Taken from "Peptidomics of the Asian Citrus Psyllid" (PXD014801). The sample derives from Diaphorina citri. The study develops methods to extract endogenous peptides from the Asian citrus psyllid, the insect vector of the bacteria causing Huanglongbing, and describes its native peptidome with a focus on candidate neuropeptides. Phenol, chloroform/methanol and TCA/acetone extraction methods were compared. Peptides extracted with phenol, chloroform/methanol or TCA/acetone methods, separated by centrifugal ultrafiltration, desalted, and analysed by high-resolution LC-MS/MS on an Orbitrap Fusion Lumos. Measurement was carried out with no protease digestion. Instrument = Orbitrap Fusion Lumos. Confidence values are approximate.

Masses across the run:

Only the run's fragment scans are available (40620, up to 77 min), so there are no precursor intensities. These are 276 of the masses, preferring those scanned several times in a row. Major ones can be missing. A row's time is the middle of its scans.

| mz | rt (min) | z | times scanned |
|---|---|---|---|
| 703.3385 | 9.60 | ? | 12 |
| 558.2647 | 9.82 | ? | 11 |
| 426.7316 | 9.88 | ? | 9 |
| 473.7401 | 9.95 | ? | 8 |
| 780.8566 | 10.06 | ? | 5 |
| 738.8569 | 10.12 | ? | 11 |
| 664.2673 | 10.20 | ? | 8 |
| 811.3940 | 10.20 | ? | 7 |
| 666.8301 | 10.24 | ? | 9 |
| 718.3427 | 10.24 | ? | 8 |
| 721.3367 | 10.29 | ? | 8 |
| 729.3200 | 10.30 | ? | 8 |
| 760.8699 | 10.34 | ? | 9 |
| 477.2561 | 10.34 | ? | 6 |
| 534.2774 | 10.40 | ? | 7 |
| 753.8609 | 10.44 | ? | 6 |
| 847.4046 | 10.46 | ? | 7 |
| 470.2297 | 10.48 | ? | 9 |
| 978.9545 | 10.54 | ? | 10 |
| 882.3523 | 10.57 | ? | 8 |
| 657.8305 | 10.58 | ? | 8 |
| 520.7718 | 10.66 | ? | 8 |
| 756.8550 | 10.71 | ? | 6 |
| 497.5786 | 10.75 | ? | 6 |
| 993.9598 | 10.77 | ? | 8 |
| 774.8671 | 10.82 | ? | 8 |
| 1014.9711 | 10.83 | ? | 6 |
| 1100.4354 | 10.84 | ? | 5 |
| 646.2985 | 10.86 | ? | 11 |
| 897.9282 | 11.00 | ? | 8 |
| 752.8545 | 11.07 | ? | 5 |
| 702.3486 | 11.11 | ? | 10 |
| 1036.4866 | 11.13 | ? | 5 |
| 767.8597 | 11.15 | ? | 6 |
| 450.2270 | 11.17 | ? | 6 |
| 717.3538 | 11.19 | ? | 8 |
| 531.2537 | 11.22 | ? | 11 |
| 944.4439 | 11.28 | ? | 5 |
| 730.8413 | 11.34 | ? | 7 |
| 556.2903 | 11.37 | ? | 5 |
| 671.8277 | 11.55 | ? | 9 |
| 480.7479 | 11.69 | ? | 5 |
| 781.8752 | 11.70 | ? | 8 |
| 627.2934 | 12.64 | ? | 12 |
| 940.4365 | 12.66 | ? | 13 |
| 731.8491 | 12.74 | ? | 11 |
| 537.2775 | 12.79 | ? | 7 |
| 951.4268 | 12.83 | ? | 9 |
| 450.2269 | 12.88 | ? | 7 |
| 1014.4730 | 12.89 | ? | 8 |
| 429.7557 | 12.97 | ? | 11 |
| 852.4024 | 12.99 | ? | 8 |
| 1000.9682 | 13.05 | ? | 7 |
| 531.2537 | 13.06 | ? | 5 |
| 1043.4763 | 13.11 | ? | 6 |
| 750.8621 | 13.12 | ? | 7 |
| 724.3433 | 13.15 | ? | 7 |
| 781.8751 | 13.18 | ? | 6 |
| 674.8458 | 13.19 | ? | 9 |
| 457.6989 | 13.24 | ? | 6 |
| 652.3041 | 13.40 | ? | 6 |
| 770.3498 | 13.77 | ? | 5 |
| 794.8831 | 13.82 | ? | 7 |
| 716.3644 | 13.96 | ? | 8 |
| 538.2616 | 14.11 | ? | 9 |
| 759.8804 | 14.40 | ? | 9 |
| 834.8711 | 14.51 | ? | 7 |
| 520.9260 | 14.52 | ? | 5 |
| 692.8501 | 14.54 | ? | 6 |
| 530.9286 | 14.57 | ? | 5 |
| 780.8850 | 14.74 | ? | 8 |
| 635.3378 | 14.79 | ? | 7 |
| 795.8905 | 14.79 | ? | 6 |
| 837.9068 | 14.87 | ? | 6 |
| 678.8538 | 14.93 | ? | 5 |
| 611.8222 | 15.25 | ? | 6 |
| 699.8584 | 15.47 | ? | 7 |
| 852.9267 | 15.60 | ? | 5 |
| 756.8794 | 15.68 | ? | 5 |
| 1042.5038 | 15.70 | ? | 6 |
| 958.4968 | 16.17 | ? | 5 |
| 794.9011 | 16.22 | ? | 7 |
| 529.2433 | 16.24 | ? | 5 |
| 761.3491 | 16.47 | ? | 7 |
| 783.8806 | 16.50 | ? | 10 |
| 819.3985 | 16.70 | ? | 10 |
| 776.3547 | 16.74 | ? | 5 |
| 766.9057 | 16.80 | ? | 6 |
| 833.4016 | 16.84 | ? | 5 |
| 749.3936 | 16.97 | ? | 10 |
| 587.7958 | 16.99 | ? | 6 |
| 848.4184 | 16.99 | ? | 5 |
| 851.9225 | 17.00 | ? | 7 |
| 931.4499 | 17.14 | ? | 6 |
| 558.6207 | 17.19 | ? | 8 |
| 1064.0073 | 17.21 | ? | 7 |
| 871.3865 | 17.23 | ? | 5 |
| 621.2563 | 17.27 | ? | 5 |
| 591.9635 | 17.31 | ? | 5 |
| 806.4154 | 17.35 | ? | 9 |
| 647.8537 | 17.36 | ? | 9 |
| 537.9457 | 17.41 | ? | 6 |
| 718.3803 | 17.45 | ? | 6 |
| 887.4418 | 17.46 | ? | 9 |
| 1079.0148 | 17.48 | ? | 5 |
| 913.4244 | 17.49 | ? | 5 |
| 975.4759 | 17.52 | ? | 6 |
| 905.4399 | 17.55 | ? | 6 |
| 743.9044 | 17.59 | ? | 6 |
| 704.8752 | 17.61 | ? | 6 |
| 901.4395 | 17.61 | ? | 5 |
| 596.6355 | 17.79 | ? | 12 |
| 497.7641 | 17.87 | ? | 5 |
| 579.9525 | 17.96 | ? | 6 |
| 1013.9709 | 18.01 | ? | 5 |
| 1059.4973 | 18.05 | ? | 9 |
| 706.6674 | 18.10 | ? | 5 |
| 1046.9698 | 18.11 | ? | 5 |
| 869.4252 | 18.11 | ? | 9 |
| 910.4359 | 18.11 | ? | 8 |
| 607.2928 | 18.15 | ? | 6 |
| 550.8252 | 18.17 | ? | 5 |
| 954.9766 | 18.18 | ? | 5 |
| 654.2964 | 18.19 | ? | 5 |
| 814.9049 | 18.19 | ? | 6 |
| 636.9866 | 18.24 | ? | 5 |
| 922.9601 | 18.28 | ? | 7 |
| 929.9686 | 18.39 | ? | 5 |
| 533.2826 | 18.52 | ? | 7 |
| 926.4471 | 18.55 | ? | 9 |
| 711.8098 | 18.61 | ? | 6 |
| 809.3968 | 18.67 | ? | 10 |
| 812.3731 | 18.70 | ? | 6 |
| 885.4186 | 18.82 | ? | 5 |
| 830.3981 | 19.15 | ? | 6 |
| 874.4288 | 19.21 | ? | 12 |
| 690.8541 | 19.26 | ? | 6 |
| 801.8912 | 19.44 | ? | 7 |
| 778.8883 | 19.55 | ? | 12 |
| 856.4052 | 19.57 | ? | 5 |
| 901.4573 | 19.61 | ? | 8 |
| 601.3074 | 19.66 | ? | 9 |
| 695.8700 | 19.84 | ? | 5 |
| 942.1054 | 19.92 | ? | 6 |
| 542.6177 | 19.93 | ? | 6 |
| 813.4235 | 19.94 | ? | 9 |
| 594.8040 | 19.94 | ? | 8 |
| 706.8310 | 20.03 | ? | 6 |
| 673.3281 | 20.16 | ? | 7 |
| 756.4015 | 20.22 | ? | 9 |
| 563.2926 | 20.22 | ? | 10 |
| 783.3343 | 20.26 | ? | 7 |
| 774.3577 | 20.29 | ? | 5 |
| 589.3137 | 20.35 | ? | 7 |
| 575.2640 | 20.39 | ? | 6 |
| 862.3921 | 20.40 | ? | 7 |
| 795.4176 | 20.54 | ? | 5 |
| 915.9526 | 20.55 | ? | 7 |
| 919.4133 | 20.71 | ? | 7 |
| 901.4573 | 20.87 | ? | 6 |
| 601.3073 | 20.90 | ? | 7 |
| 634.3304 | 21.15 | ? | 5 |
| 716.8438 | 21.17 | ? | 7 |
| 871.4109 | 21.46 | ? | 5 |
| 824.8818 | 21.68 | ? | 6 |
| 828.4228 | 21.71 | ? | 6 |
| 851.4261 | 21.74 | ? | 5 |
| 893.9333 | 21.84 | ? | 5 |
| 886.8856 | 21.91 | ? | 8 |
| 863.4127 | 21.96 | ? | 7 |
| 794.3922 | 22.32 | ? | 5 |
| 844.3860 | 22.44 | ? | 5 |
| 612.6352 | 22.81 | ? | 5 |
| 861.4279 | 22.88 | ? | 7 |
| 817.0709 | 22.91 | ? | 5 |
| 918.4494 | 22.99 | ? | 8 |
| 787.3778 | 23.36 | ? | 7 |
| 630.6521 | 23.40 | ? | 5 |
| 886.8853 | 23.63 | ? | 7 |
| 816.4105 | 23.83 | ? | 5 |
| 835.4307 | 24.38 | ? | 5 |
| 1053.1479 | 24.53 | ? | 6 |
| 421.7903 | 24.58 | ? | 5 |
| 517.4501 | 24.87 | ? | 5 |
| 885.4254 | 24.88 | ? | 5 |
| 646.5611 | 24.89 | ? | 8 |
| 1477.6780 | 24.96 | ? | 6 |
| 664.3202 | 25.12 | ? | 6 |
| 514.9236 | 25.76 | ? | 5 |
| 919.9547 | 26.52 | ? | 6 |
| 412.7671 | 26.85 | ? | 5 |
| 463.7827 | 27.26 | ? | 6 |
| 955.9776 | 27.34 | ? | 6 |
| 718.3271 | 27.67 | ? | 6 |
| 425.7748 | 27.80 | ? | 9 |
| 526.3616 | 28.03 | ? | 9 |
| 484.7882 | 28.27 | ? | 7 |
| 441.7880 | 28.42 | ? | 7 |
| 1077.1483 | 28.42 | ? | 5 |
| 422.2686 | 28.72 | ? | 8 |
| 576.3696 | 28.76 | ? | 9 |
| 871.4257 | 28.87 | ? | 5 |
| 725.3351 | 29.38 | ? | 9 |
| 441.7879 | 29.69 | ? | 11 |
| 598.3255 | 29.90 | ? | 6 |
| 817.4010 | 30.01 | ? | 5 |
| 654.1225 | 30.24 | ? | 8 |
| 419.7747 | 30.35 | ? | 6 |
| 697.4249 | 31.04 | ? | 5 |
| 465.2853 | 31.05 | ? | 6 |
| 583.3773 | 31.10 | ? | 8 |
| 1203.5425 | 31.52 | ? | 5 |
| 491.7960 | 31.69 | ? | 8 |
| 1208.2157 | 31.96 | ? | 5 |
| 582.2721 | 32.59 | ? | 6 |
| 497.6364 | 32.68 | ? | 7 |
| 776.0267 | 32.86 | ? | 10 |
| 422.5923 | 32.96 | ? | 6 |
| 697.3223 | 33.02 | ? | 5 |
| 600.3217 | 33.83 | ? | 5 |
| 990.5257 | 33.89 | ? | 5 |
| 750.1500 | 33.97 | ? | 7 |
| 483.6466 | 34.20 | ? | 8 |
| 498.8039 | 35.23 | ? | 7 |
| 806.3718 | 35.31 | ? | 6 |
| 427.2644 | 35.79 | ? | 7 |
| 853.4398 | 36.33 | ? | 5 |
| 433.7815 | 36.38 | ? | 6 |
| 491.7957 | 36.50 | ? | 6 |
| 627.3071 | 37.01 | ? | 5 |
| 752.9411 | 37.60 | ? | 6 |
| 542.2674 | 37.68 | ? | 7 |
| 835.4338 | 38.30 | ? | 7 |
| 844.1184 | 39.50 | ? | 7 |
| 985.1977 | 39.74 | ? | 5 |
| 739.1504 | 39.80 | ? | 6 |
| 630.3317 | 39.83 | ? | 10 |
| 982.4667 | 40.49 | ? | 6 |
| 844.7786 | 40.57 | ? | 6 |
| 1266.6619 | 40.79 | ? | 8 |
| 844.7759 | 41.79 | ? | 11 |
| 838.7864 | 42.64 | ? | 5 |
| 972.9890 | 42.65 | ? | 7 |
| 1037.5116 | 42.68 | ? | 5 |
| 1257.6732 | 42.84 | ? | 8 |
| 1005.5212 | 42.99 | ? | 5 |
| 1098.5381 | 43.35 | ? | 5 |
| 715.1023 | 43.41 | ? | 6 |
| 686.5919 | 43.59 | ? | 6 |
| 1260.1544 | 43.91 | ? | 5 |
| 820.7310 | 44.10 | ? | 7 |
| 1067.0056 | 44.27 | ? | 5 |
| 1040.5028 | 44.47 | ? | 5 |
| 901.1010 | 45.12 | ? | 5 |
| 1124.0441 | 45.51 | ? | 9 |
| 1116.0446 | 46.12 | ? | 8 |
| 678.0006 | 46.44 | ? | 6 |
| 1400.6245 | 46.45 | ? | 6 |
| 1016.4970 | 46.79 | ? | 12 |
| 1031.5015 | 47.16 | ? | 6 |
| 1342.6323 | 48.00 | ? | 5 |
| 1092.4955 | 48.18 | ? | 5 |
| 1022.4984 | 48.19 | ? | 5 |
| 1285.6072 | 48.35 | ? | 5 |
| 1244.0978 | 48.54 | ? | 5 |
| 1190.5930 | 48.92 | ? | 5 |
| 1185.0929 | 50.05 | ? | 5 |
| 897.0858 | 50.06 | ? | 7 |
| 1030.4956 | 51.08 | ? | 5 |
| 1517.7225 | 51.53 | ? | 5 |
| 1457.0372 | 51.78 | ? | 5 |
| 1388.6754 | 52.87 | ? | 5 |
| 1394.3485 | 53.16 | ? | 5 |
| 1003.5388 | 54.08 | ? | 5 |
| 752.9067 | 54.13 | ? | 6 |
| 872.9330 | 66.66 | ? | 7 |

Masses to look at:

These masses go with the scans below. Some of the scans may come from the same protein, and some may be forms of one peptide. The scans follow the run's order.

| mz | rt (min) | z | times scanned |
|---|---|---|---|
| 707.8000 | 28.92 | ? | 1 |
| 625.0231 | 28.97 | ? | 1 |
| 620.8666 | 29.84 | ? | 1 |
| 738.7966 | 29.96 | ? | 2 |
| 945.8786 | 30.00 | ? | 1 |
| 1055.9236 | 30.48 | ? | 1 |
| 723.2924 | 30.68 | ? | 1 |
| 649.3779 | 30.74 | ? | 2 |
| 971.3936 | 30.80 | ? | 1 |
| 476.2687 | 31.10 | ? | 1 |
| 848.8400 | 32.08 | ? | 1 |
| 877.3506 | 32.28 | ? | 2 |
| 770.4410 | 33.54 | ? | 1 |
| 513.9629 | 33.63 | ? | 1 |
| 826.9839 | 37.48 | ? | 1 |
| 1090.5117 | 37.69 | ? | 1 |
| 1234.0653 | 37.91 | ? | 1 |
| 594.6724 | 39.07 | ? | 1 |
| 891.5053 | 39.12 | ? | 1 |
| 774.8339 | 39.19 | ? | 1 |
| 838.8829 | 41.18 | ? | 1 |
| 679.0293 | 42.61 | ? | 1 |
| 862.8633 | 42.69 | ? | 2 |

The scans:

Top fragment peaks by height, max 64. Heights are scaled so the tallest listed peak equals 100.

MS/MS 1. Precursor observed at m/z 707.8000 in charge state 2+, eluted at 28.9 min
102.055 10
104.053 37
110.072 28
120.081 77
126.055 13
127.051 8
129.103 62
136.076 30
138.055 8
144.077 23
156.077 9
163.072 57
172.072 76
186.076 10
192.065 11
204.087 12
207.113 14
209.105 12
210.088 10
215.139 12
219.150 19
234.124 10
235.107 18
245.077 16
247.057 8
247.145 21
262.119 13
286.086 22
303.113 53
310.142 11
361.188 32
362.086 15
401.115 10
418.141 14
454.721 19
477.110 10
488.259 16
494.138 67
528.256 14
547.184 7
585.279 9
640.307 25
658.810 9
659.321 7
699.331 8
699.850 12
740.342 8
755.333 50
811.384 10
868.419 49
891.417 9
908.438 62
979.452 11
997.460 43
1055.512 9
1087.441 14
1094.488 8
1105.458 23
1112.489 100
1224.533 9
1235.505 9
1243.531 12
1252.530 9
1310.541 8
Top candidate: NGMDEIDRSSFSG - 0.99
Protein: Neuropeptide PDF (A0A2U9PFS5)
Marked peaks: 1112.489 y10, 120.081 immonium F, 172.072 b2, 163.072 y2, 303.113 b3, 755.333 y7, 868.419 y8, 997.460 y9, 104.053 immonium M, 640.307 y6, 144.077 a2, 1105.458 b10, 286.086 b3-NH3, 235.107 internal SF, 245.077 internal DE, 1087.441 b10-H2O, 418.141 b4, 207.113 internal SF-CO, 1243.531 y11, 310.142 y3, 979.452 y9-H2O, 401.115 b4-NH3, 102.055 immonium E, 1235.505 b11-NH3, 1252.530 b11, 1224.533 a11, 1094.488 y10-H2O, 547.184 b5

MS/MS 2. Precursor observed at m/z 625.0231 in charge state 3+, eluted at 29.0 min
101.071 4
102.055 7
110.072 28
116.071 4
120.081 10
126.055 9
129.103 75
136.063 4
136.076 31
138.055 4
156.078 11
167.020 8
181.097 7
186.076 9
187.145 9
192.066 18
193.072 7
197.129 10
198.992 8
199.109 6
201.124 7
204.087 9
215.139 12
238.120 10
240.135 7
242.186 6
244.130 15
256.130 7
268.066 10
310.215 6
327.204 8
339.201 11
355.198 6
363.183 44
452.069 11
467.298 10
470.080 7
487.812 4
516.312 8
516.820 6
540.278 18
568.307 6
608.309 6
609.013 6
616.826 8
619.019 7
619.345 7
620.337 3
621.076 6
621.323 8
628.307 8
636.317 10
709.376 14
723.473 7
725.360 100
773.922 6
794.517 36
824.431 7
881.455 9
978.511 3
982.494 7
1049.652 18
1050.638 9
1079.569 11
Top candidate: ITIKPVAAPTGVPSKEGHA - 0.99
Protein: Succinate dehydrogenase cytochrome b560 subunit, mitochondrial-like (LOC103507211, A0A1S3CXN2)
Marked peaks: 725.360 y7, 363.183 y7(2+), 794.517 b8, 110.072 immonium H, 540.278 y11(2+), 709.376 y15(2+), 215.139 b2, 339.201 internal PVAA, 197.129 b2-H2O, 238.120 internal PTG-H2O, 881.455 y9, 187.145 a2, 516.312 b11-H2O(2+), 628.307 y6, 619.345 p-NH3(3+), 982.494 y10, 256.130 internal PTG, 102.055 immonium E, 240.135 internal AAP, 723.473 b7, 824.431 y8, 619.019 p-H2O(3+), 181.097 internal PT-H2O, 310.215 b3-H2O, 355.198 internal PTGV, 199.109 internal PT, 242.186 internal IK, 487.812 b10-H2O(2+)

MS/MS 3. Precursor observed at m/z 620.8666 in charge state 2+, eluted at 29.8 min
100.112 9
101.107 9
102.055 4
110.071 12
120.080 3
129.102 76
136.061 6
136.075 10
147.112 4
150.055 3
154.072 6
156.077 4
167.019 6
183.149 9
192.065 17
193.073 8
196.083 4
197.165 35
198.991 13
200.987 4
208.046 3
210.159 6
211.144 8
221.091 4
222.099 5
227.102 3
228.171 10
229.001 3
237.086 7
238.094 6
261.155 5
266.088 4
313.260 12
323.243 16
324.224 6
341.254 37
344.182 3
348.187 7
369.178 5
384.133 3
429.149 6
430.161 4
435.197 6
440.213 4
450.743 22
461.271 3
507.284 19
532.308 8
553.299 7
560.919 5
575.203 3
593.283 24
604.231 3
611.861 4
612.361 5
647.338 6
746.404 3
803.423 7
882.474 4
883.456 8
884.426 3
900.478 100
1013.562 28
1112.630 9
Top candidate: KVLPGVDALSNK - 0.99
Protein: Phosphoglycerate kinase (LOC103510946, A0A1S3D5F9)
Marked peaks: 900.478 y9, 129.102 y1-H2O, 341.254 b3, 1013.562 y10, 450.743 y9(2+), 507.284 y10(2+), 323.243 b3-H2O, 313.260 a3, 228.171 b2, 101.107 a1, 1112.630 y11, 883.456 y9-NH3, 532.308 y5, 211.144 b2-NH3, 803.423 y8, 348.187 y3, 553.299 internal PGVDAL, 210.159 b2-H2O, 324.224 b3-NH3, 647.338 y6, 369.178 internal PGVD, 612.361 p-H2O(2+) 13C, 261.155 y2, 147.112 y1, 882.474 y9-H2O, 611.861 p-H2O(2+), 440.213 internal PGVDA, 461.271 y4, 746.404 y7

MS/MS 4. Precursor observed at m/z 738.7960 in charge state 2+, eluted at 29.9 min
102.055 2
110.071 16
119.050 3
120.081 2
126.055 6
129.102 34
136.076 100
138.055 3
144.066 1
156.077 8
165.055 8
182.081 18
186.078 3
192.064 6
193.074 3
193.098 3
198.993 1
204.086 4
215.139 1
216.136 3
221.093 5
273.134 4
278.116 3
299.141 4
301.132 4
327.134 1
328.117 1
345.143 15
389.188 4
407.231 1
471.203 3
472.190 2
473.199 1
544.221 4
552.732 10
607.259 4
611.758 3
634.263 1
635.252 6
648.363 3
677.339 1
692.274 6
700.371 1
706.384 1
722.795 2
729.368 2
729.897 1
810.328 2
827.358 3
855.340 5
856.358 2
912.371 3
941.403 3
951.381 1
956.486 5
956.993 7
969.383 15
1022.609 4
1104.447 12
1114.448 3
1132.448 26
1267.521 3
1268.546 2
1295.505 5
Top candidate: YGGYGHGYGGYYY - 0.99
Protein: Neuropeptide-like protein 31 (LOC103512844, A0A1S3D757)
Marked peaks: 136.076 immonium Y, 1132.448 b11, 182.081 y1, 110.071 immonium H, 969.383 b10, 345.143 y2, 1104.447 a11, 692.274 b7, 635.252 b6, 855.340 b8, 1295.505 b12, 221.093 b2, 607.259 a6, 912.371 b9, 278.116 b3, 193.098 a2, 1267.521 a12, 1114.448 b11-H2O, 951.381 b10-H2O, 327.134 y2-H2O

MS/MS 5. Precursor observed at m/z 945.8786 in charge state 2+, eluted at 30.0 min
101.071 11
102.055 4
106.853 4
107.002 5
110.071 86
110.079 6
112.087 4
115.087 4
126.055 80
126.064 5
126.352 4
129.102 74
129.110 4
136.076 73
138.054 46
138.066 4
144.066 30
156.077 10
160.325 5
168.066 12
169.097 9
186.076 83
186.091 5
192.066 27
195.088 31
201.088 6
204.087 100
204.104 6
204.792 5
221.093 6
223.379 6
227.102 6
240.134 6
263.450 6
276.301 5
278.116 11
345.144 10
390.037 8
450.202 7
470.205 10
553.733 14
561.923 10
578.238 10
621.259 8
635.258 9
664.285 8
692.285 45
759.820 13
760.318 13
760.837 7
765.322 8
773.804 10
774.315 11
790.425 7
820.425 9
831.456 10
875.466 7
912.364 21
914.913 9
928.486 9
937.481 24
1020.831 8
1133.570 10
Relative to scan 4, this peptide measures about 414.17 Da heavier. The peaks in common include that scan's y2. Shifted by that mass: that scan's b2 to 635.258 (b6 here), b3 to 692.285 (b7 here).
Top candidate: HGYGYGGYGHGYGGYYY - 0.80
Protein: Neuropeptide-like protein 31 (LOC103512844, A0A1S3D757), if the peptide is right
Marked peaks: 110.071 immonium H, 136.076 immonium Y, 692.285 b7, 195.088 b2, 912.364 b9, 553.733 b11(2+), 278.116 internal GYG, 345.144 y2, 773.804 b15(2+), 578.238 b5, 635.258 b6, 664.285 a7

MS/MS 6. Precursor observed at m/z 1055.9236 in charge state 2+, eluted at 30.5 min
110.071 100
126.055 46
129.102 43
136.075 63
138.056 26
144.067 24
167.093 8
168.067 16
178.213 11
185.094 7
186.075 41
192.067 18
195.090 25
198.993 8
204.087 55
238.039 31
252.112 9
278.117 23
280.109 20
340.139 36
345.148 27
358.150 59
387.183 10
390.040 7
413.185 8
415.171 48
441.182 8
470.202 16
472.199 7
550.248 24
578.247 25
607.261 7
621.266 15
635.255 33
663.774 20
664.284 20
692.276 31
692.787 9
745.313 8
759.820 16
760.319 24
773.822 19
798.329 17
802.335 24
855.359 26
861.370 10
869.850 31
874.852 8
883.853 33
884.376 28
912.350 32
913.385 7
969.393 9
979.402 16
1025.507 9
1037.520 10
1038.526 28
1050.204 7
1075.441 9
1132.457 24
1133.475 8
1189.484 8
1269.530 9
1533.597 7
Relative to scan 4, this peptide measures about 634.26 Da heavier. Recurring here: that scan's y2. Shifted by that mass: scan 4's b2 to 855.359 (b8 here), b3 to 912.350 (b9 here), b6 to 1269.530 (b12 here).
Top candidate: YGHGYGYGGYGHGYGGYYY - 0.99
Protein: Neuropeptide-like protein 31 (LOC103512844, A0A1S3D757)
Marked peaks: 110.071 immonium H, 136.075 immonium Y, 358.150 b3, 415.171 b4, 340.139 b3-H2O, 635.255 b6, 883.853 b17(2+), 912.350 b9, 884.376 a9, 345.148 y2, 855.359 b8, 195.090 internal GH, 578.247 b5, 550.248 a5, 802.335 b16(2+), 1132.457 b11, 278.117 internal GYG, 663.774 b13(2+), 773.822 b15(2+), 798.329 b7, 979.402 y8, 387.183 a4, 1075.441 b10, 1269.530 b12, 252.112 internal GHG, 441.182 internal GYGY, 874.852 b17-H2O(2+), 167.093 internal GH-CO, 745.313 b14(2+), 1533.597 y14

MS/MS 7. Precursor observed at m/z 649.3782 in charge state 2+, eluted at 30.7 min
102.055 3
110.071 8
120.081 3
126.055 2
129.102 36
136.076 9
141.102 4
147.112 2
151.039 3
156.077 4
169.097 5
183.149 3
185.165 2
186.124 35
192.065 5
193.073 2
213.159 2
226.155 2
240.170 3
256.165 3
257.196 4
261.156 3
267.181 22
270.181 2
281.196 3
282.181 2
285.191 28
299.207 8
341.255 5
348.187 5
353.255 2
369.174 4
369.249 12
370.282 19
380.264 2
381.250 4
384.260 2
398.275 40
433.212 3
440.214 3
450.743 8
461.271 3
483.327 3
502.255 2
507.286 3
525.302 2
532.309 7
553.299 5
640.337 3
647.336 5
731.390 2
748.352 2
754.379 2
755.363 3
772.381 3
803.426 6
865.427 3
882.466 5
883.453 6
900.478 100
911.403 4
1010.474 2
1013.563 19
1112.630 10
Relative to scan 3, the neutral mass is about 57.02 Da heavier. The peaks in common include that scan's y5, y6, y8, y9, y9(2+), y10, y10(2+) and y11. Moved by the same mass: that scan's b2 to 285.191 (b3 here), b3 to 398.275 (b4 here).
Top candidate: GKVLPGVDALSNK - 0.99
Protein: Phosphoglycerate kinase (LOC103510946, A0A1S3D5F9)
Marked peaks: 900.478 y9, 398.275 b4, 129.102 y1-H2O, 186.124 b2, 285.191 b3, 267.181 b3-H2O, 370.282 a4, 1013.563 y10, 1112.630 y11, 450.743 y9(2+), 532.309 y5, 803.426 y8, 883.453 y9-NH3, 553.299 internal PGVDAL, 348.187 y3, 169.097 b2-NH3, 647.336 y6, 341.255 internal KVL, 882.466 y9-H2O, 381.250 b4-NH3, 257.196 a3, 369.174 internal PGVD, 261.156 y2, 440.214 internal PGVDA, 507.286 y10(2+), 461.271 y4, 185.165 internal VL-CO, 213.159 internal VL, 147.112 y1, 380.264 b4-H2O

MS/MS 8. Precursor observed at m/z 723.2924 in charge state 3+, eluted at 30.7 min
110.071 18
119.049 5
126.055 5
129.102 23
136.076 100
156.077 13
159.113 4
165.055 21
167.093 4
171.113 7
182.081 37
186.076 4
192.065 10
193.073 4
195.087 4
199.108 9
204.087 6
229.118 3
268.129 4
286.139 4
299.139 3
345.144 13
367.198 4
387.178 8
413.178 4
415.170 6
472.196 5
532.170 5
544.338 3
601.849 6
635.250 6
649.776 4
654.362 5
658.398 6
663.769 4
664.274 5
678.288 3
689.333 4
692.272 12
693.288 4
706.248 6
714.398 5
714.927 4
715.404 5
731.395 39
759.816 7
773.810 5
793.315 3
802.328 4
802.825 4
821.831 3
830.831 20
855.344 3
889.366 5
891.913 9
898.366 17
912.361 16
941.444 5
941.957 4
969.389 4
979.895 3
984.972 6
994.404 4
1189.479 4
Compared with scan 6, this peptide measures about 57.02 Da heavier. Recurring here: that scan's y2. Moved by the same mass: scan 6's b3 to 415.170 (b4 here), b4 to 472.196 (b5 here), b6 to 692.272 (b7 here), b7 to 855.344 (b8 here), b8 to 912.361 (b9 here).
Top candidate: GYGHGYGYGGYGHGYGGYYY - 0.99
Protein: Neuropeptide-like protein 31 (LOC103512844, A0A1S3D757)
Marked peaks: 136.076 immonium Y, 182.081 y1, 830.831 b17(2+), 110.071 immonium H, 912.361 b9, 345.144 y2, 692.272 b7, 387.178 a4, 415.170 b4, 635.250 b6, 472.196 b5, 773.810 b15(2+), 664.274 b13(2+) 13C, 802.825 b16(2+) 13C, 1189.479 b12, 802.328 b16(2+), 195.087 internal GH, 167.093 internal GH-CO, 969.389 b10, 663.769 b13(2+), 793.315 b16-H2O(2+), 821.831 b17-H2O(2+), 855.344 b8

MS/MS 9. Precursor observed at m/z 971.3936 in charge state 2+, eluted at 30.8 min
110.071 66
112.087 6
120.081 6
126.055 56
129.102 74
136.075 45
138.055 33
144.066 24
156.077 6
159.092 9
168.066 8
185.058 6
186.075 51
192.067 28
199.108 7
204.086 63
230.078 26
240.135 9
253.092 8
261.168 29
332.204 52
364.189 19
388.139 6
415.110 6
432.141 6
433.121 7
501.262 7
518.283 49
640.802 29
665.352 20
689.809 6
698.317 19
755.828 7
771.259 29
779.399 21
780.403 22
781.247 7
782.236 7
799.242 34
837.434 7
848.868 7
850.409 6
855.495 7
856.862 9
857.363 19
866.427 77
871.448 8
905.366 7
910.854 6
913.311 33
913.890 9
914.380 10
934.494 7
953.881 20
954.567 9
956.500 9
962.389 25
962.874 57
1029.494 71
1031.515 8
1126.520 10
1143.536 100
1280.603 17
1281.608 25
Top candidate: DNSDDDHNYSNFWASR-(-0.98) - 0.99
Protein: Neuropeptide NTL (A0A2U9PFR7)
Marked peaks: 1143.536 y9, 866.427 y7, 1029.494 y8, 110.071 immonium H, 962.874 p-NH3(2+), 332.204 y3, 518.283 y4, 136.075 immonium Y, 799.242 b7, 261.168 y2, 640.802 y10(2+), 771.259 a7, 230.078 b2, 962.389 p-H2O(2+), 1281.608 y10 13C, 779.399 y6, 665.352 y5, 857.363 y14(2+) 13C, 698.317 y11(2+), 1280.603 y10, 1126.520 y9-NH3, 856.862 y14(2+), 159.092 immonium W, 913.890 y15(2+), 253.092 internal DH, 755.828 y12(2+), 433.121 internal SDDD, 905.366 y15-NH3(2+), 781.247 b7-H2O, 782.236 b7-NH3, 501.262 y4-NH3, 120.081 immonium F, 415.110 b4-NH3, 689.809 y11-NH3(2+), 112.087 immonium R-NH3, 432.141 b4

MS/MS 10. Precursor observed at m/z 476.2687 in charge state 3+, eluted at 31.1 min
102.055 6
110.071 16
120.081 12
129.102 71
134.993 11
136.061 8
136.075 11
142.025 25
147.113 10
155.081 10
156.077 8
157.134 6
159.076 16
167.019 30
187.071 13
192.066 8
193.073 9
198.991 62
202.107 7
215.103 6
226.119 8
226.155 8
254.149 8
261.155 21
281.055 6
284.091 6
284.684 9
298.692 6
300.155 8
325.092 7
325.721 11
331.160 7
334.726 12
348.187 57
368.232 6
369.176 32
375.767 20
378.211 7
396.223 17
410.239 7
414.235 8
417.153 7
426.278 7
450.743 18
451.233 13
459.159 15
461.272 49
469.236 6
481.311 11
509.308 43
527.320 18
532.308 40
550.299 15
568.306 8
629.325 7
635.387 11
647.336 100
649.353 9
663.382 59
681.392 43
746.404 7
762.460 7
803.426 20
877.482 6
Compared with scan 7, the neutral mass is about 129.04 Da heavier. Recurring here: that scan's y1, y2, y3, y4, y5, y6, y8 and y9(2+). Shifted by that mass: that scan's b3 to 414.235 (b4 here), b4 to 527.320 (b5 here).
Top candidate: EGKVLPGVDALSNK - 0.99
Protein: Phosphoglycerate kinase (LOC103510946, A0A1S3D5F9)
Marked peaks: 647.336 y6, 129.102 y1-H2O, 663.382 b7-H2O, 348.187 y3, 461.272 y4, 509.308 b5-H2O, 681.392 b7, 532.308 y5, 369.176 internal PGVD, 261.155 y2, 803.426 y8, 527.320 b5, 450.743 y9(2+), 396.223 b4-H2O, 159.076 a2, 187.071 b2, 147.113 y1, 155.081 internal PG, 414.235 b4, 300.155 internal DAL, 254.149 internal PGV, 629.325 y6-H2O, 331.160 y3-NH3, 746.404 y7, 102.055 a1, 215.103 internal VD, 877.482 b9-H2O

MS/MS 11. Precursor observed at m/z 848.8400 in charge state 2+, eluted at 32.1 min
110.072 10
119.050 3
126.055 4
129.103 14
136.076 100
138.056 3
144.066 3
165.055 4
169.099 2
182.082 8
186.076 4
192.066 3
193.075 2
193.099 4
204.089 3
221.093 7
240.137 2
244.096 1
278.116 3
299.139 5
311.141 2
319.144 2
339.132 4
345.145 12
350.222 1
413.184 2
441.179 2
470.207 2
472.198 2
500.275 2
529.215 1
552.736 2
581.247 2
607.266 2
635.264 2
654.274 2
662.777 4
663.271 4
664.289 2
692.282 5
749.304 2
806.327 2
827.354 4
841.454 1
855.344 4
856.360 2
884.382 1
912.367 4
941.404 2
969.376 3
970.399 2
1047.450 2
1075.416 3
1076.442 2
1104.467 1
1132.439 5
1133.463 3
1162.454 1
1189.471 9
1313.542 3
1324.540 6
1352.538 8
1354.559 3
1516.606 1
Compared with scan 4, the neutral mass is about 220.09 Da heavier. Recurring here: scan 4's b2, y1 and y2. Moved by the same mass: scan 4's b6 to 855.344 (b8 here), b7 to 912.367 (b9 here), b10 to 1189.471 (b12 here), b11 to 1352.538 (b13 here).
Top candidate: YGYGGYGHGYGGYYY - 0.99
Protein: Neuropeptide-like protein 31 (LOC103512844, A0A1S3D757)
Marked peaks: 136.076 immonium Y, 345.145 y2, 110.072 immonium H, 1189.471 b12, 182.082 y1, 1352.538 b13, 221.093 b2, 1324.540 a13, 855.344 b8, 193.099 a2, 827.354 a8, 912.367 b9, 278.116 internal GYG, 749.304 b14-H2O(2+), 413.184 a4, 441.179 b4, 529.215 b10-H2O(2+)

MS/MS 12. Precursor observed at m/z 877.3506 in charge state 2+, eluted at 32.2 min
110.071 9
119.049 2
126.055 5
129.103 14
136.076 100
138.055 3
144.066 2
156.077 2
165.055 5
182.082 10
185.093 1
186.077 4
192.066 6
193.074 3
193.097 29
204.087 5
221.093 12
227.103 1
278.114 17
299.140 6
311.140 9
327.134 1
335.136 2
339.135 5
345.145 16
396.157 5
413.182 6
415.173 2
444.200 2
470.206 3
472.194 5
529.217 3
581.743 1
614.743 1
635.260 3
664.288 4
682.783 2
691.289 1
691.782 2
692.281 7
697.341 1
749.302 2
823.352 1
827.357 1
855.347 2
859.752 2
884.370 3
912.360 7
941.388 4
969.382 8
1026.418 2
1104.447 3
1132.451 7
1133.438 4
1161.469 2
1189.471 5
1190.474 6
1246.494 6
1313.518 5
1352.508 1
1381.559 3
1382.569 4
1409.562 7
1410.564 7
Relative to scan 11, this peptide measures about 57.02 Da heavier. The peaks in common include that scan's y1 and y2. Moved by the same mass: that scan's b2 to 278.114 (b3 here), b8 to 912.360 (b9 here), b9 to 969.382 (b10 here), b12 to 1246.494 (b13 here), b13 to 1409.562 (b14 here).
Top candidate: GYGYGGYGHGYGGYYY - 0.99
Protein: Neuropeptide-like protein 31 (LOC103512844, A0A1S3D757)
Marked peaks: 136.076 immonium Y, 193.097 a2, 278.114 b3, 345.145 y2, 221.093 b2, 182.082 y1, 110.071 immonium H, 969.382 b10, 1410.564 b14 13C, 1409.562 b14, 1132.451 b11, 912.360 b9, 1246.494 b13, 1190.474 b12 13C, 1189.471 b12, 1313.518 y12, 1382.569 a14 13C, 941.388 a10, 884.370 a9, 1381.559 a14, 1161.469 a12, 335.136 internal GYGG, 415.173 internal GYGH, 614.743 b13-H2O(2+), 327.134 y2-H2O

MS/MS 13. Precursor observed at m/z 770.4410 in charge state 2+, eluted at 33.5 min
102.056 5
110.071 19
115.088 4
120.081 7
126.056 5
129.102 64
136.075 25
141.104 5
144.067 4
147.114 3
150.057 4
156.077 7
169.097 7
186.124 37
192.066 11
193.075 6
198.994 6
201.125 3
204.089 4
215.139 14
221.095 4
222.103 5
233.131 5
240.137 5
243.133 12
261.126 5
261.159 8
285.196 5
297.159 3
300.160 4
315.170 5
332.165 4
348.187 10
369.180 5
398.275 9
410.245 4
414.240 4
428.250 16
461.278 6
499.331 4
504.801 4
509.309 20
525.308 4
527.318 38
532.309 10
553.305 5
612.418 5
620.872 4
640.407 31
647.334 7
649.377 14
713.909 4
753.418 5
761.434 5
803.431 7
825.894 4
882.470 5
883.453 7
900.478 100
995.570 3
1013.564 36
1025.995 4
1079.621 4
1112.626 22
Relative to scan 10, this peptide measures about 113.08 Da heavier. Shared peaks include scan 10's y1, y2, y3, y4, y5, y6 and y8. Moved by the same mass: scan 10's b2 to 300.160 (b3 here), b4 to 527.318 (b5 here), b5 to 640.407 (b6 here).
Top candidate: LEGKVLPGVDALSNK - 0.99
Protein: Phosphoglycerate kinase (LOC103510946, A0A1S3D5F9)
Marked peaks: 900.478 y9, 129.102 y1-H2O, 527.318 b5, 186.124 internal GK, 1013.564 y10, 640.407 b6, 1112.626 y11, 509.309 b5-H2O, 428.250 b4, 649.377 y13(2+), 215.139 a2, 243.133 b2, 348.187 y3, 532.309 y5, 398.275 internal GKVL, 261.159 y2, 647.334 y6, 883.453 y9-NH3, 803.431 y8, 461.278 y4, 102.056 immonium E, 369.180 internal PGVD, 761.434 p-H2O(2+), 882.470 y9-H2O, 300.160 b3, 410.245 b4-H2O, 1079.621 b11, 620.872 y12(2+), 713.909 y14(2+), 147.114 y1, 995.570 y10-H2O, 201.125 internal LS

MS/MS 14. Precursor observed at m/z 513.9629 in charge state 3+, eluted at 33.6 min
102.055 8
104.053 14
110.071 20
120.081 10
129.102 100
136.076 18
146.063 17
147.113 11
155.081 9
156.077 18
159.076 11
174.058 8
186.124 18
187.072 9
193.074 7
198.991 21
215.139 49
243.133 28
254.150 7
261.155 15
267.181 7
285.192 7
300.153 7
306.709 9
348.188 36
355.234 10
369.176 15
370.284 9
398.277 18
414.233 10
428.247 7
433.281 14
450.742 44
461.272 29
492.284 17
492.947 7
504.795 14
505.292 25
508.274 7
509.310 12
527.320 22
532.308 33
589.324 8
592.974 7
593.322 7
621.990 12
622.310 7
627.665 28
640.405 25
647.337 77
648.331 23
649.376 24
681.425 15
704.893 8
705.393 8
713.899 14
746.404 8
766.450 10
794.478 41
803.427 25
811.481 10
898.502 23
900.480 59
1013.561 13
Same neutral mass as scan 13, at another charge and at about the same time. Recurring here: scan 13's y4, y5, y6, y8, y9, y10, y13(2+) and y14(2+).
Top candidate: LEGKVLPGVDALSNK - 0.99
Protein: Phosphoglycerate kinase (LOC103510946, A0A1S3D5F9)
Marked peaks: 129.102 y1-H2O, 647.337 y6, 900.480 y9, 215.139 a2, 450.742 y9(2+), 794.478 b8, 348.188 y3, 532.308 y5, 461.272 y4, 243.133 b2, 803.427 y8, 640.405 b6, 649.376 y13(2+), 527.320 b5, 186.124 internal GK, 398.277 internal GKVL, 369.176 internal PGVD, 261.155 y2, 713.899 y14(2+), 504.795 b10(2+), 1013.561 y10, 509.310 b5-H2O, 147.113 y1, 159.076 internal EG-CO, 414.233 internal EGKV, 187.072 internal EG, 155.081 internal PG, 746.404 y7, 102.055 immonium E, 705.393 y14-NH3(2+), 704.893 y14-H2O(2+), 254.150 internal PGV, 428.247 b4, 300.153 b3, 285.192 internal GKV

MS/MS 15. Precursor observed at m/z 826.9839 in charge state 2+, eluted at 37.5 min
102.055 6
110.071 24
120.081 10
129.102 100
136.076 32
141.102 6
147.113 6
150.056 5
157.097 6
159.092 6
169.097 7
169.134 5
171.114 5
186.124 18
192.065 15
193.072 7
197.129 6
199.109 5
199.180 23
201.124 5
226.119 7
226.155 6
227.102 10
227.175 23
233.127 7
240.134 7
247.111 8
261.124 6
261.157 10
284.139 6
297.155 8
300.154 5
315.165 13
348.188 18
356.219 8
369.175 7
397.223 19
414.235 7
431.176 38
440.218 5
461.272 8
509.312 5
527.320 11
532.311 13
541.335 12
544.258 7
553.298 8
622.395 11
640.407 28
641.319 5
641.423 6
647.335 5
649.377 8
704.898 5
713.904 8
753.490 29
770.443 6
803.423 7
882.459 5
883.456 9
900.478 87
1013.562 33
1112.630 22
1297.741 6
Relative to scan 13, this peptide measures about 113.09 Da heavier. Recurring here: scan 13's y5, y6, y8, y9, y10, y11, y13(2+) and y14(2+). Shifted by that mass: scan 13's b2 to 356.219 (b3 here), b4 to 541.335 (b5 here), b5 to 640.407 (b6 here), b6 to 753.490 (b7 here).
Top candidate: LLEGKVLPGVDALSNK - 0.99
Protein: Phosphoglycerate kinase (LOC103510946, A0A1S3D5F9)
Marked peaks: 129.102 y1-H2O, 900.478 y9, 1013.562 y10, 753.490 b7, 640.407 b6, 199.180 a2, 227.175 b2, 1112.630 y11, 186.124 internal GK, 348.188 y3, 532.311 y5, 315.165 internal EGK, 541.335 b5, 622.395 b6-H2O, 261.157 y2, 883.456 y9-NH3, 649.377 y13(2+), 356.219 b3, 297.155 internal EGK-H2O, 553.298 internal PGVDAL, 461.272 y4, 713.904 y14(2+), 369.175 internal PGVD, 414.235 internal EGKV, 803.423 y8, 1297.741 y13, 157.097 internal GV, 102.055 immonium E, 147.113 y1, 770.443 y15(2+), 300.154 internal LEG, 647.335 y6, 882.459 y9-H2O, 201.124 internal LS, 704.898 y14-H2O(2+), 440.218 internal PGVDA

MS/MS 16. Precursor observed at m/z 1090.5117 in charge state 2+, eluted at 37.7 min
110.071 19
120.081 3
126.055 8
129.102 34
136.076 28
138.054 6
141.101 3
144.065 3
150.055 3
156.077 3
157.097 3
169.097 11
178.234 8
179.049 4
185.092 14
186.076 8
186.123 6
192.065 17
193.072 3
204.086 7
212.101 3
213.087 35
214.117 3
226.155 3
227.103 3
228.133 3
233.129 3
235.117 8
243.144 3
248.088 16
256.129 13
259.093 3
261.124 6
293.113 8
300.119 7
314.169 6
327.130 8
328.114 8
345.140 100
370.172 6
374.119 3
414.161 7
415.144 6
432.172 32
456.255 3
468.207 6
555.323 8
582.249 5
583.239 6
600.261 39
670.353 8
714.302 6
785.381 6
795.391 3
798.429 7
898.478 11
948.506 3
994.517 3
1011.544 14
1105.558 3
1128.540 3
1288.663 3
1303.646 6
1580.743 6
Top candidate: NVNKVDDLIYEYNPASPDN - 0.99
Protein: Vitellogenin-A1-like (LOC103523199, A0A3Q0JK51)
Marked peaks: 345.140 y3, 600.261 y6, 213.087 internal PD, 432.172 y4, 136.076 immonium Y, 248.088 y2, 1011.544 b9, 185.092 internal SP, 256.129 internal PAS, 169.097 internal PA, 328.114 y3-NH3, 555.323 b5, 670.353 b6, 293.113 internal YE, 327.130 y3-H2O, 300.119 internal SPD, 414.161 y4-H2O, 785.381 b7, 370.172 internal NPAS, 415.144 y4-NH3, 1580.743 b13, 186.123 a2, 583.239 y6-NH3, 468.207 internal PASPD, 1303.646 b11, 714.302 y7, 582.249 y6-H2O, 141.101 internal PA-CO, 456.255 b4, 243.144 internal NK, 214.117 b2, 994.517 b9-NH3, 212.101 internal NP, 157.097 internal SP-CO

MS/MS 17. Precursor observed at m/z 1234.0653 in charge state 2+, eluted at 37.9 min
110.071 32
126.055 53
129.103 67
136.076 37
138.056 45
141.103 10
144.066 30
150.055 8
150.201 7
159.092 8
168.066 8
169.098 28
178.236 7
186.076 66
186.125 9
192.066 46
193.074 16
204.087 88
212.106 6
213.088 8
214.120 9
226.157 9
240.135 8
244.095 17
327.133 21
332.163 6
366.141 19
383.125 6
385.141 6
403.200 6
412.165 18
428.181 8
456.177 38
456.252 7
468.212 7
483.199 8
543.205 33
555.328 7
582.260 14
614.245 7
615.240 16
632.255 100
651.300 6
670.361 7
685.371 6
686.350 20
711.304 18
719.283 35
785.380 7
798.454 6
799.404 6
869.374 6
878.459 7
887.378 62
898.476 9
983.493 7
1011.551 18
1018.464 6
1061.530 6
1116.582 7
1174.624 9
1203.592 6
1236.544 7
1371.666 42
Relative to scan 16, the neutral mass is about 287.11 Da heavier. Shared peaks include that scan's b2, b4, b5, b6, b7 and b9. Moved by the same mass: scan 16's y3 to 632.255 (y6 here), y4 to 719.283 (y7 here), y6 to 887.378 (y9 here).
Top candidate: NVNKVDDLIYEYNPASPDNESA - 0.99
Protein: Vitellogenin-A1-like (LOC103523199, A0A3Q0JK51)
Marked peaks: 632.255 y6, 887.378 y9, 456.177 internal YEY, 136.076 immonium Y, 719.283 y7, 543.205 internal PDNES, 327.133 internal PDN, 1011.551 b9, 898.476 b8, 1174.624 b10, 186.125 a2, 214.120 b2, 468.212 internal PASPD, 456.252 b4, 785.380 b7, 614.245 y6-H2O, 555.328 b5, 670.361 b6, 869.374 y9-H2O

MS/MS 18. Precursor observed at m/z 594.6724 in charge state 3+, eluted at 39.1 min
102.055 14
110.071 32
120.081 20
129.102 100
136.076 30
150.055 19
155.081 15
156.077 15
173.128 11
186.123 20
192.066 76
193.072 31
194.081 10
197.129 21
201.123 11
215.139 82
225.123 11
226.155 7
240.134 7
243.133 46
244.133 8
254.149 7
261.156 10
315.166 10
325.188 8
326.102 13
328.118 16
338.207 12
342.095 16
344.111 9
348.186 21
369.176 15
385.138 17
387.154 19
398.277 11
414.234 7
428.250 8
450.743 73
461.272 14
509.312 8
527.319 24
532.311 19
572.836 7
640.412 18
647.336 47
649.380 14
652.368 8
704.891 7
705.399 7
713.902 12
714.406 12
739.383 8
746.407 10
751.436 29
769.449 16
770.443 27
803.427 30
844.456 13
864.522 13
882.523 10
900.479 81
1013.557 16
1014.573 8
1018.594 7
Relative to scan 15, this peptide measures about 129.04 Da heavier. Recurring here: scan 15's y5, y6, y8, y9, y10, y13(2+), y14(2+) and y15(2+). Shifted by that mass: that scan's b6 to 769.449 (b7 here), b7 to 882.523 (b8 here).
Top candidate: ELLEGKVLPGVDALSNK - 0.99
Protein: Phosphoglycerate kinase (LOC103510946, A0A1S3D5F9)
Marked peaks: 129.102 y1-H2O, 215.139 a2, 900.479 y9, 450.743 y9(2+), 647.336 y6, 243.133 b2, 803.427 y8, 751.436 b7-H2O, 770.443 y15(2+), 348.186 y3, 186.123 internal GK, 532.311 y5, 769.449 b7, 1013.557 y10, 369.176 internal PGVD, 155.081 internal PG, 649.380 y13(2+), 461.272 y4, 102.055 a1, 864.522 b8-H2O, 714.406 y14(2+) 13C, 338.207 b3-H2O, 713.902 y14(2+), 201.123 internal LS, 398.277 internal GKVL, 173.128 internal LS-CO, 225.123 b2-H2O, 746.407 y7, 261.156 y2, 882.523 b8, 315.166 y6-H2O(2+), 244.133 y2-NH3, 428.250 internal LEGK, 652.368 b6-H2O, 254.149 internal PGV, 1018.594 b10-H2O, 705.399 y14-H2O(2+) 13C, 414.234 internal EGKV, 704.891 y14-H2O(2+)

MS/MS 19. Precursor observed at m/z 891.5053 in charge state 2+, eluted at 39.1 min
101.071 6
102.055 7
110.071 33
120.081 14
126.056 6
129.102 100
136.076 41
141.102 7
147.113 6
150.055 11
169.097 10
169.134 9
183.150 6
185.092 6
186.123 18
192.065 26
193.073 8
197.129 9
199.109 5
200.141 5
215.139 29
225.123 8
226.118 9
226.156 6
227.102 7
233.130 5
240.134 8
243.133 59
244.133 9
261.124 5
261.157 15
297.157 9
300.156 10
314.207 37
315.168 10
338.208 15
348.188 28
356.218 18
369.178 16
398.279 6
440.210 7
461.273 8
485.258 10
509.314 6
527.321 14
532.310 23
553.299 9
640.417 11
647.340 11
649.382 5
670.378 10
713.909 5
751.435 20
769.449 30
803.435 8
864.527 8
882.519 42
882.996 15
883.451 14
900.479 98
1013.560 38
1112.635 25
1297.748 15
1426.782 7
The same neutral mass as scan 18, in a different charge state and at about the same time. Shared peaks include that scan's y4, y5, y6, y8, y9, y10, y13(2+) and y14(2+).
Top candidate: ELLEGKVLPGVDALSNK - 0.99
Protein: Phosphoglycerate kinase (LOC103510946, A0A1S3D5F9)
Marked peaks: 129.102 y1-H2O, 900.479 y9, 243.133 b2, 882.519 b8, 1013.560 y10, 769.449 b7, 215.139 a2, 348.188 y3, 1112.635 y11, 532.310 y5, 751.435 b7-H2O, 186.123 internal GK, 356.218 b3, 369.178 internal PGVD, 882.996 p-NH3(2+), 261.157 y2, 338.208 b3-H2O, 1297.748 y13, 883.451 y9-NH3, 647.340 y6, 315.168 internal EGK, 300.156 internal LEG, 485.258 b4, 670.378 b6, 553.299 internal PGVDAL, 244.133 y2-NH3, 297.157 internal EGK-H2O, 461.273 y4, 225.123 b2-H2O, 864.527 b8-H2O, 803.435 y8, 102.055 a1, 1426.782 y14, 147.113 y1, 398.279 internal GKVL, 713.909 y14(2+), 649.382 y13(2+)

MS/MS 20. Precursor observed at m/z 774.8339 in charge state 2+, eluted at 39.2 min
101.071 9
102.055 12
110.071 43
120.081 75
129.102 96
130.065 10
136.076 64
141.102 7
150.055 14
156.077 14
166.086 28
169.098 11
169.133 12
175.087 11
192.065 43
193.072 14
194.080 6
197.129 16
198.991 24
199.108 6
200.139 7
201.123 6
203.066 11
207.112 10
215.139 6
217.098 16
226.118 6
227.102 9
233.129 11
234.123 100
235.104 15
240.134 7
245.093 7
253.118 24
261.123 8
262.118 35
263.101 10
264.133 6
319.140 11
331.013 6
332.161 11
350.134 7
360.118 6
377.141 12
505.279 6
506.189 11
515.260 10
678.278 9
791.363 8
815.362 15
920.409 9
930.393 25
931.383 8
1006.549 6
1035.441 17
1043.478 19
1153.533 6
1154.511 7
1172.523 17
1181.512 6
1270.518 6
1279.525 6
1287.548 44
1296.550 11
Top candidate: NFDEIDRSGFDSF - 0.99
Protein: Neuropeptide PDF (A0A2U9PFS5)
Marked peaks: 234.123 a2, 120.081 immonium F, 1287.548 y11, 262.118 b2, 166.086 y1, 930.393 y8, 253.118 y2, 1043.478 y9, 1172.523 y10, 815.362 y7, 235.104 y2-H2O, 377.141 b3, 102.055 immonium E, 1296.550 b11, 506.189 b4, 203.066 internal DS, 263.101 internal FD, 350.134 y3-H2O, 245.093 b2-NH3, 1154.511 y10-H2O, 1153.533 a10, 1181.512 b10, 360.118 b3-NH3, 1270.518 y11-NH3, 1279.525 b11-NH3

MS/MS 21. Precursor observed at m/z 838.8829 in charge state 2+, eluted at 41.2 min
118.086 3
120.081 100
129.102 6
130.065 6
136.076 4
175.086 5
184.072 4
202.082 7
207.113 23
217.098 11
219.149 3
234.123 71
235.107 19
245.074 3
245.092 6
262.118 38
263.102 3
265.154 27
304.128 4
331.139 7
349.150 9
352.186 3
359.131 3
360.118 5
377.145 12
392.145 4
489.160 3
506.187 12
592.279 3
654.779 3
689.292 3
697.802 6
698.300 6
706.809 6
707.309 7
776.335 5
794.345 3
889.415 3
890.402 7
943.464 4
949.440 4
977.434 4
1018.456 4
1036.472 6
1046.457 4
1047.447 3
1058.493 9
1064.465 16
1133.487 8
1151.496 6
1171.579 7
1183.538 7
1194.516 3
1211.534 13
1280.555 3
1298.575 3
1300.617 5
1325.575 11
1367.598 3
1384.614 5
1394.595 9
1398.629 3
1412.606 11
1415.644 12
Top candidate: NFDEIDRSSFNSFV - 0.99
Protein: Neuropeptide PDF (A0A2U9PFS5)
Marked peaks: 120.081 immonium F, 234.123 a2, 262.118 b2, 265.154 y2, 207.113 internal SF-CO, 235.107 internal SF, 1064.465 b9, 1211.534 b10, 1415.644 y12, 377.145 b3, 506.187 b4, 1325.575 b11, 217.098 internal SF-H2O, 1412.606 b12, 349.150 a3, 1394.595 b12-H2O, 1058.493 y9, 202.082 internal NS, 890.402 b7, 1183.538 a10, 1171.579 y10, 707.309 b12(2+) 13C, 1036.472 a9, 698.300 b12-NH3(2+), 706.809 b12(2+), 697.802 b12-H2O(2+), 245.092 b2-NH3, 1384.614 a12, 360.118 b3-NH3, 1300.617 y11, 943.464 y8, 1046.457 b9-H2O, 949.440 a8, 184.072 internal NS-H2O, 977.434 b8, 392.145 internal FDE, 263.102 internal FD, 1047.447 b9-NH3, 359.131 b3-H2O, 654.779 b11-NH3(2+), 118.086 y1, 489.160 b4-NH3, 1398.629 y12-NH3, 1194.516 b10-NH3, 352.186 y3

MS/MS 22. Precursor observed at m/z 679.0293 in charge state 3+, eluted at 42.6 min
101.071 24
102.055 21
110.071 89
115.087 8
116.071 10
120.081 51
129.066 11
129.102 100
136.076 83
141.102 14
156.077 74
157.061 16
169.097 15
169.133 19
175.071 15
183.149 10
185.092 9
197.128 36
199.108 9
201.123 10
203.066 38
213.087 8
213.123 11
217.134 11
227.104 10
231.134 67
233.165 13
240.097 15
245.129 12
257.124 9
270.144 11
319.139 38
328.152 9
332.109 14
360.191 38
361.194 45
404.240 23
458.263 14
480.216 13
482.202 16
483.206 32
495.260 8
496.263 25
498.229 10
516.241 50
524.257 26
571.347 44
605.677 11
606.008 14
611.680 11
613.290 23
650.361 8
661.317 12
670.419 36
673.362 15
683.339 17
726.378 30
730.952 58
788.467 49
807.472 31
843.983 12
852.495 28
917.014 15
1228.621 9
Top candidate: SDEQDGTLRLIHVIFRH-(-0.98) - 0.90
Protein: Venom acid phosphatase Acph-1 isoform X1 (LOC103511891, A0A1S3D5S2)
Marked peaks: 110.071 immonium H, 730.952 y12(2+), 120.081 immonium F, 788.467 y13(2+), 571.347 y4, 203.066 b2, 670.419 y5, 807.472 y6, 852.495 y14(2+), 101.071 immonium Q, 404.240 y6(2+), 102.055 immonium E, 683.339 b12(2+), 917.014 y15(2+), 673.362 p-NH3(3+), 175.071 a2, 332.109 b3, 458.263 y3, 843.983 y14-NH3(2+), 611.680 y15(3+), 1228.621 b11

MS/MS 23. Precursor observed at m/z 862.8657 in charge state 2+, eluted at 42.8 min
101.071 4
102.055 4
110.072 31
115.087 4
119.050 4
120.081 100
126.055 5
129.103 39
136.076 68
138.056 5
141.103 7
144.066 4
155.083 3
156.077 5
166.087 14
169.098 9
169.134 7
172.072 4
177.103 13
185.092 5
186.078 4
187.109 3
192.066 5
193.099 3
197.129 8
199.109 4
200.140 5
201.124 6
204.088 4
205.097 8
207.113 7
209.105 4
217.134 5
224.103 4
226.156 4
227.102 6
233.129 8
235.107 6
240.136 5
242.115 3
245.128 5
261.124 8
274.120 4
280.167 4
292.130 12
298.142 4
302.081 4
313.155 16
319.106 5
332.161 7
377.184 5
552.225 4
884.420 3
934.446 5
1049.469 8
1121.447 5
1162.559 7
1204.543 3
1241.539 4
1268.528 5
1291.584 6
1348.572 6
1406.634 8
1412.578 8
Top candidate: NGM(+15.99)DEIDRSSFSGFF - 0.99
Protein: Neuropeptide PDF (A0A2U9PFS5)
Marked peaks: 120.081 immonium F, 313.155 y2, 166.087 y1, 292.130 internal FSG, 1412.578 b13, 1406.634 y12, 1049.469 y9, 1162.559 y10, 1291.584 y11, 1348.572 b13-CH4SO, 319.106 b3, 934.446 y8, 1268.528 b11, 1121.447 b10, 274.120 internal FSG-H2O, 102.055 immonium E, 172.072 b2, 302.081 b3-NH3, 552.225 b10-H2O(2+)

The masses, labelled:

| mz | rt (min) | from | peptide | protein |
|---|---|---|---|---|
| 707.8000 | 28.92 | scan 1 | NGMDEIDRSSFSG | Neuropeptide PDF (A0A2U9PFS5) |
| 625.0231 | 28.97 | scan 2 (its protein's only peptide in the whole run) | ITIKPVAAPTGVPSKEGHA | Succinate dehydrogenase cytochrome b560 subunit, mitochondrial-like (A0A1S3CXN2) (rests on one peptide) |
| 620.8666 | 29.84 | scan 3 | KVLPGVDALSNK | Phosphoglycerate kinase (A0A1S3D5F9) |
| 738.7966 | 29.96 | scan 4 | YGGYGHGYGGYYY | Neuropeptide-like protein 31 (A0A1S3D757) |
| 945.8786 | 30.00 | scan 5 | HGYGYGGYGHGYGGYYY (uncertain) | Neuropeptide-like protein 31 (A0A1S3D757), if the peptide is right |
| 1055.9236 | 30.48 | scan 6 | YGHGYGYGGYGHGYGGYYY | Neuropeptide-like protein 31 (A0A1S3D757) |
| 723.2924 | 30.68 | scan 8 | GYGHGYGYGGYGHGYGGYYY | Neuropeptide-like protein 31 (A0A1S3D757) |
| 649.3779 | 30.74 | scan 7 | GKVLPGVDALSNK | Phosphoglycerate kinase (A0A1S3D5F9) |
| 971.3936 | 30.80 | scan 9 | DNSDDDHNYSNFWASR-(-0.98) | Neuropeptide NTL (A0A2U9PFR7) |
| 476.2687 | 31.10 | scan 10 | EGKVLPGVDALSNK | Phosphoglycerate kinase (A0A1S3D5F9) |
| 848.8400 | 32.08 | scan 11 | YGYGGYGHGYGGYYY | Neuropeptide-like protein 31 (A0A1S3D757) |
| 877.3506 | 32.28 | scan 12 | GYGYGGYGHGYGGYYY | Neuropeptide-like protein 31 (A0A1S3D757) |
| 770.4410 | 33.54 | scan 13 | LEGKVLPGVDALSNK | Phosphoglycerate kinase (A0A1S3D5F9) |
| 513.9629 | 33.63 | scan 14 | LEGKVLPGVDALSNK | Phosphoglycerate kinase (A0A1S3D5F9) |
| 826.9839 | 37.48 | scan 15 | LLEGKVLPGVDALSNK | Phosphoglycerate kinase (A0A1S3D5F9) |
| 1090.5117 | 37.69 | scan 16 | NVNKVDDLIYEYNPASPDN | Vitellogenin-A1-like (A0A3Q0JK51) |
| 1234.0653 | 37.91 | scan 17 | NVNKVDDLIYEYNPASPDNESA | Vitellogenin-A1-like (A0A3Q0JK51) |
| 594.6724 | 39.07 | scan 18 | ELLEGKVLPGVDALSNK | Phosphoglycerate kinase (A0A1S3D5F9) |
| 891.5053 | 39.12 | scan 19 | ELLEGKVLPGVDALSNK | Phosphoglycerate kinase (A0A1S3D5F9) |
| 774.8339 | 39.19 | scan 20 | NFDEIDRSGFDSF | Neuropeptide PDF (A0A2U9PFS5) |
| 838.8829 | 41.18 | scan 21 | NFDEIDRSSFNSFV | Neuropeptide PDF (A0A2U9PFS5) |
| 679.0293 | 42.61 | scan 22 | SDEQDGTLRLIHVIFRH-(-0.98) | Venom acid phosphatase Acph-1 isoform X1 (A0A1S3D5S2) |
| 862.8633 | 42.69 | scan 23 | NGM(+15.99)DEIDRSSFSGFF | Neuropeptide PDF (A0A2U9PFS5) |

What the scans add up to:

- Scans 1, 20, 21 and 23: 4 peptides of Neuropeptide PDF (A0A2U9PFS5). These scans cover residues 104-118, 122-134 and 138-151 of its 164 residues.
- Scans 3, 7, 10, 13, 14, 15, 18 and 19: 6 peptides of Phosphoglycerate kinase (LOC103510946, A0A1S3D5F9). These scans cover residues 399-415 of its 415 residues.
- Scans 4, 6, 8, 11 and 12: 5 peptides of Neuropeptide-like protein 31 (LOC103512844, A0A1S3D757). These scans cover residues 75-94 of its 94 residues. Scan 5 may belong here too.
- Scans 16 and 17: 2 peptides of Vitellogenin-A1-like (LOC103523199, A0A3Q0JK51). These scans cover residues 379-400 of its 1533 residues.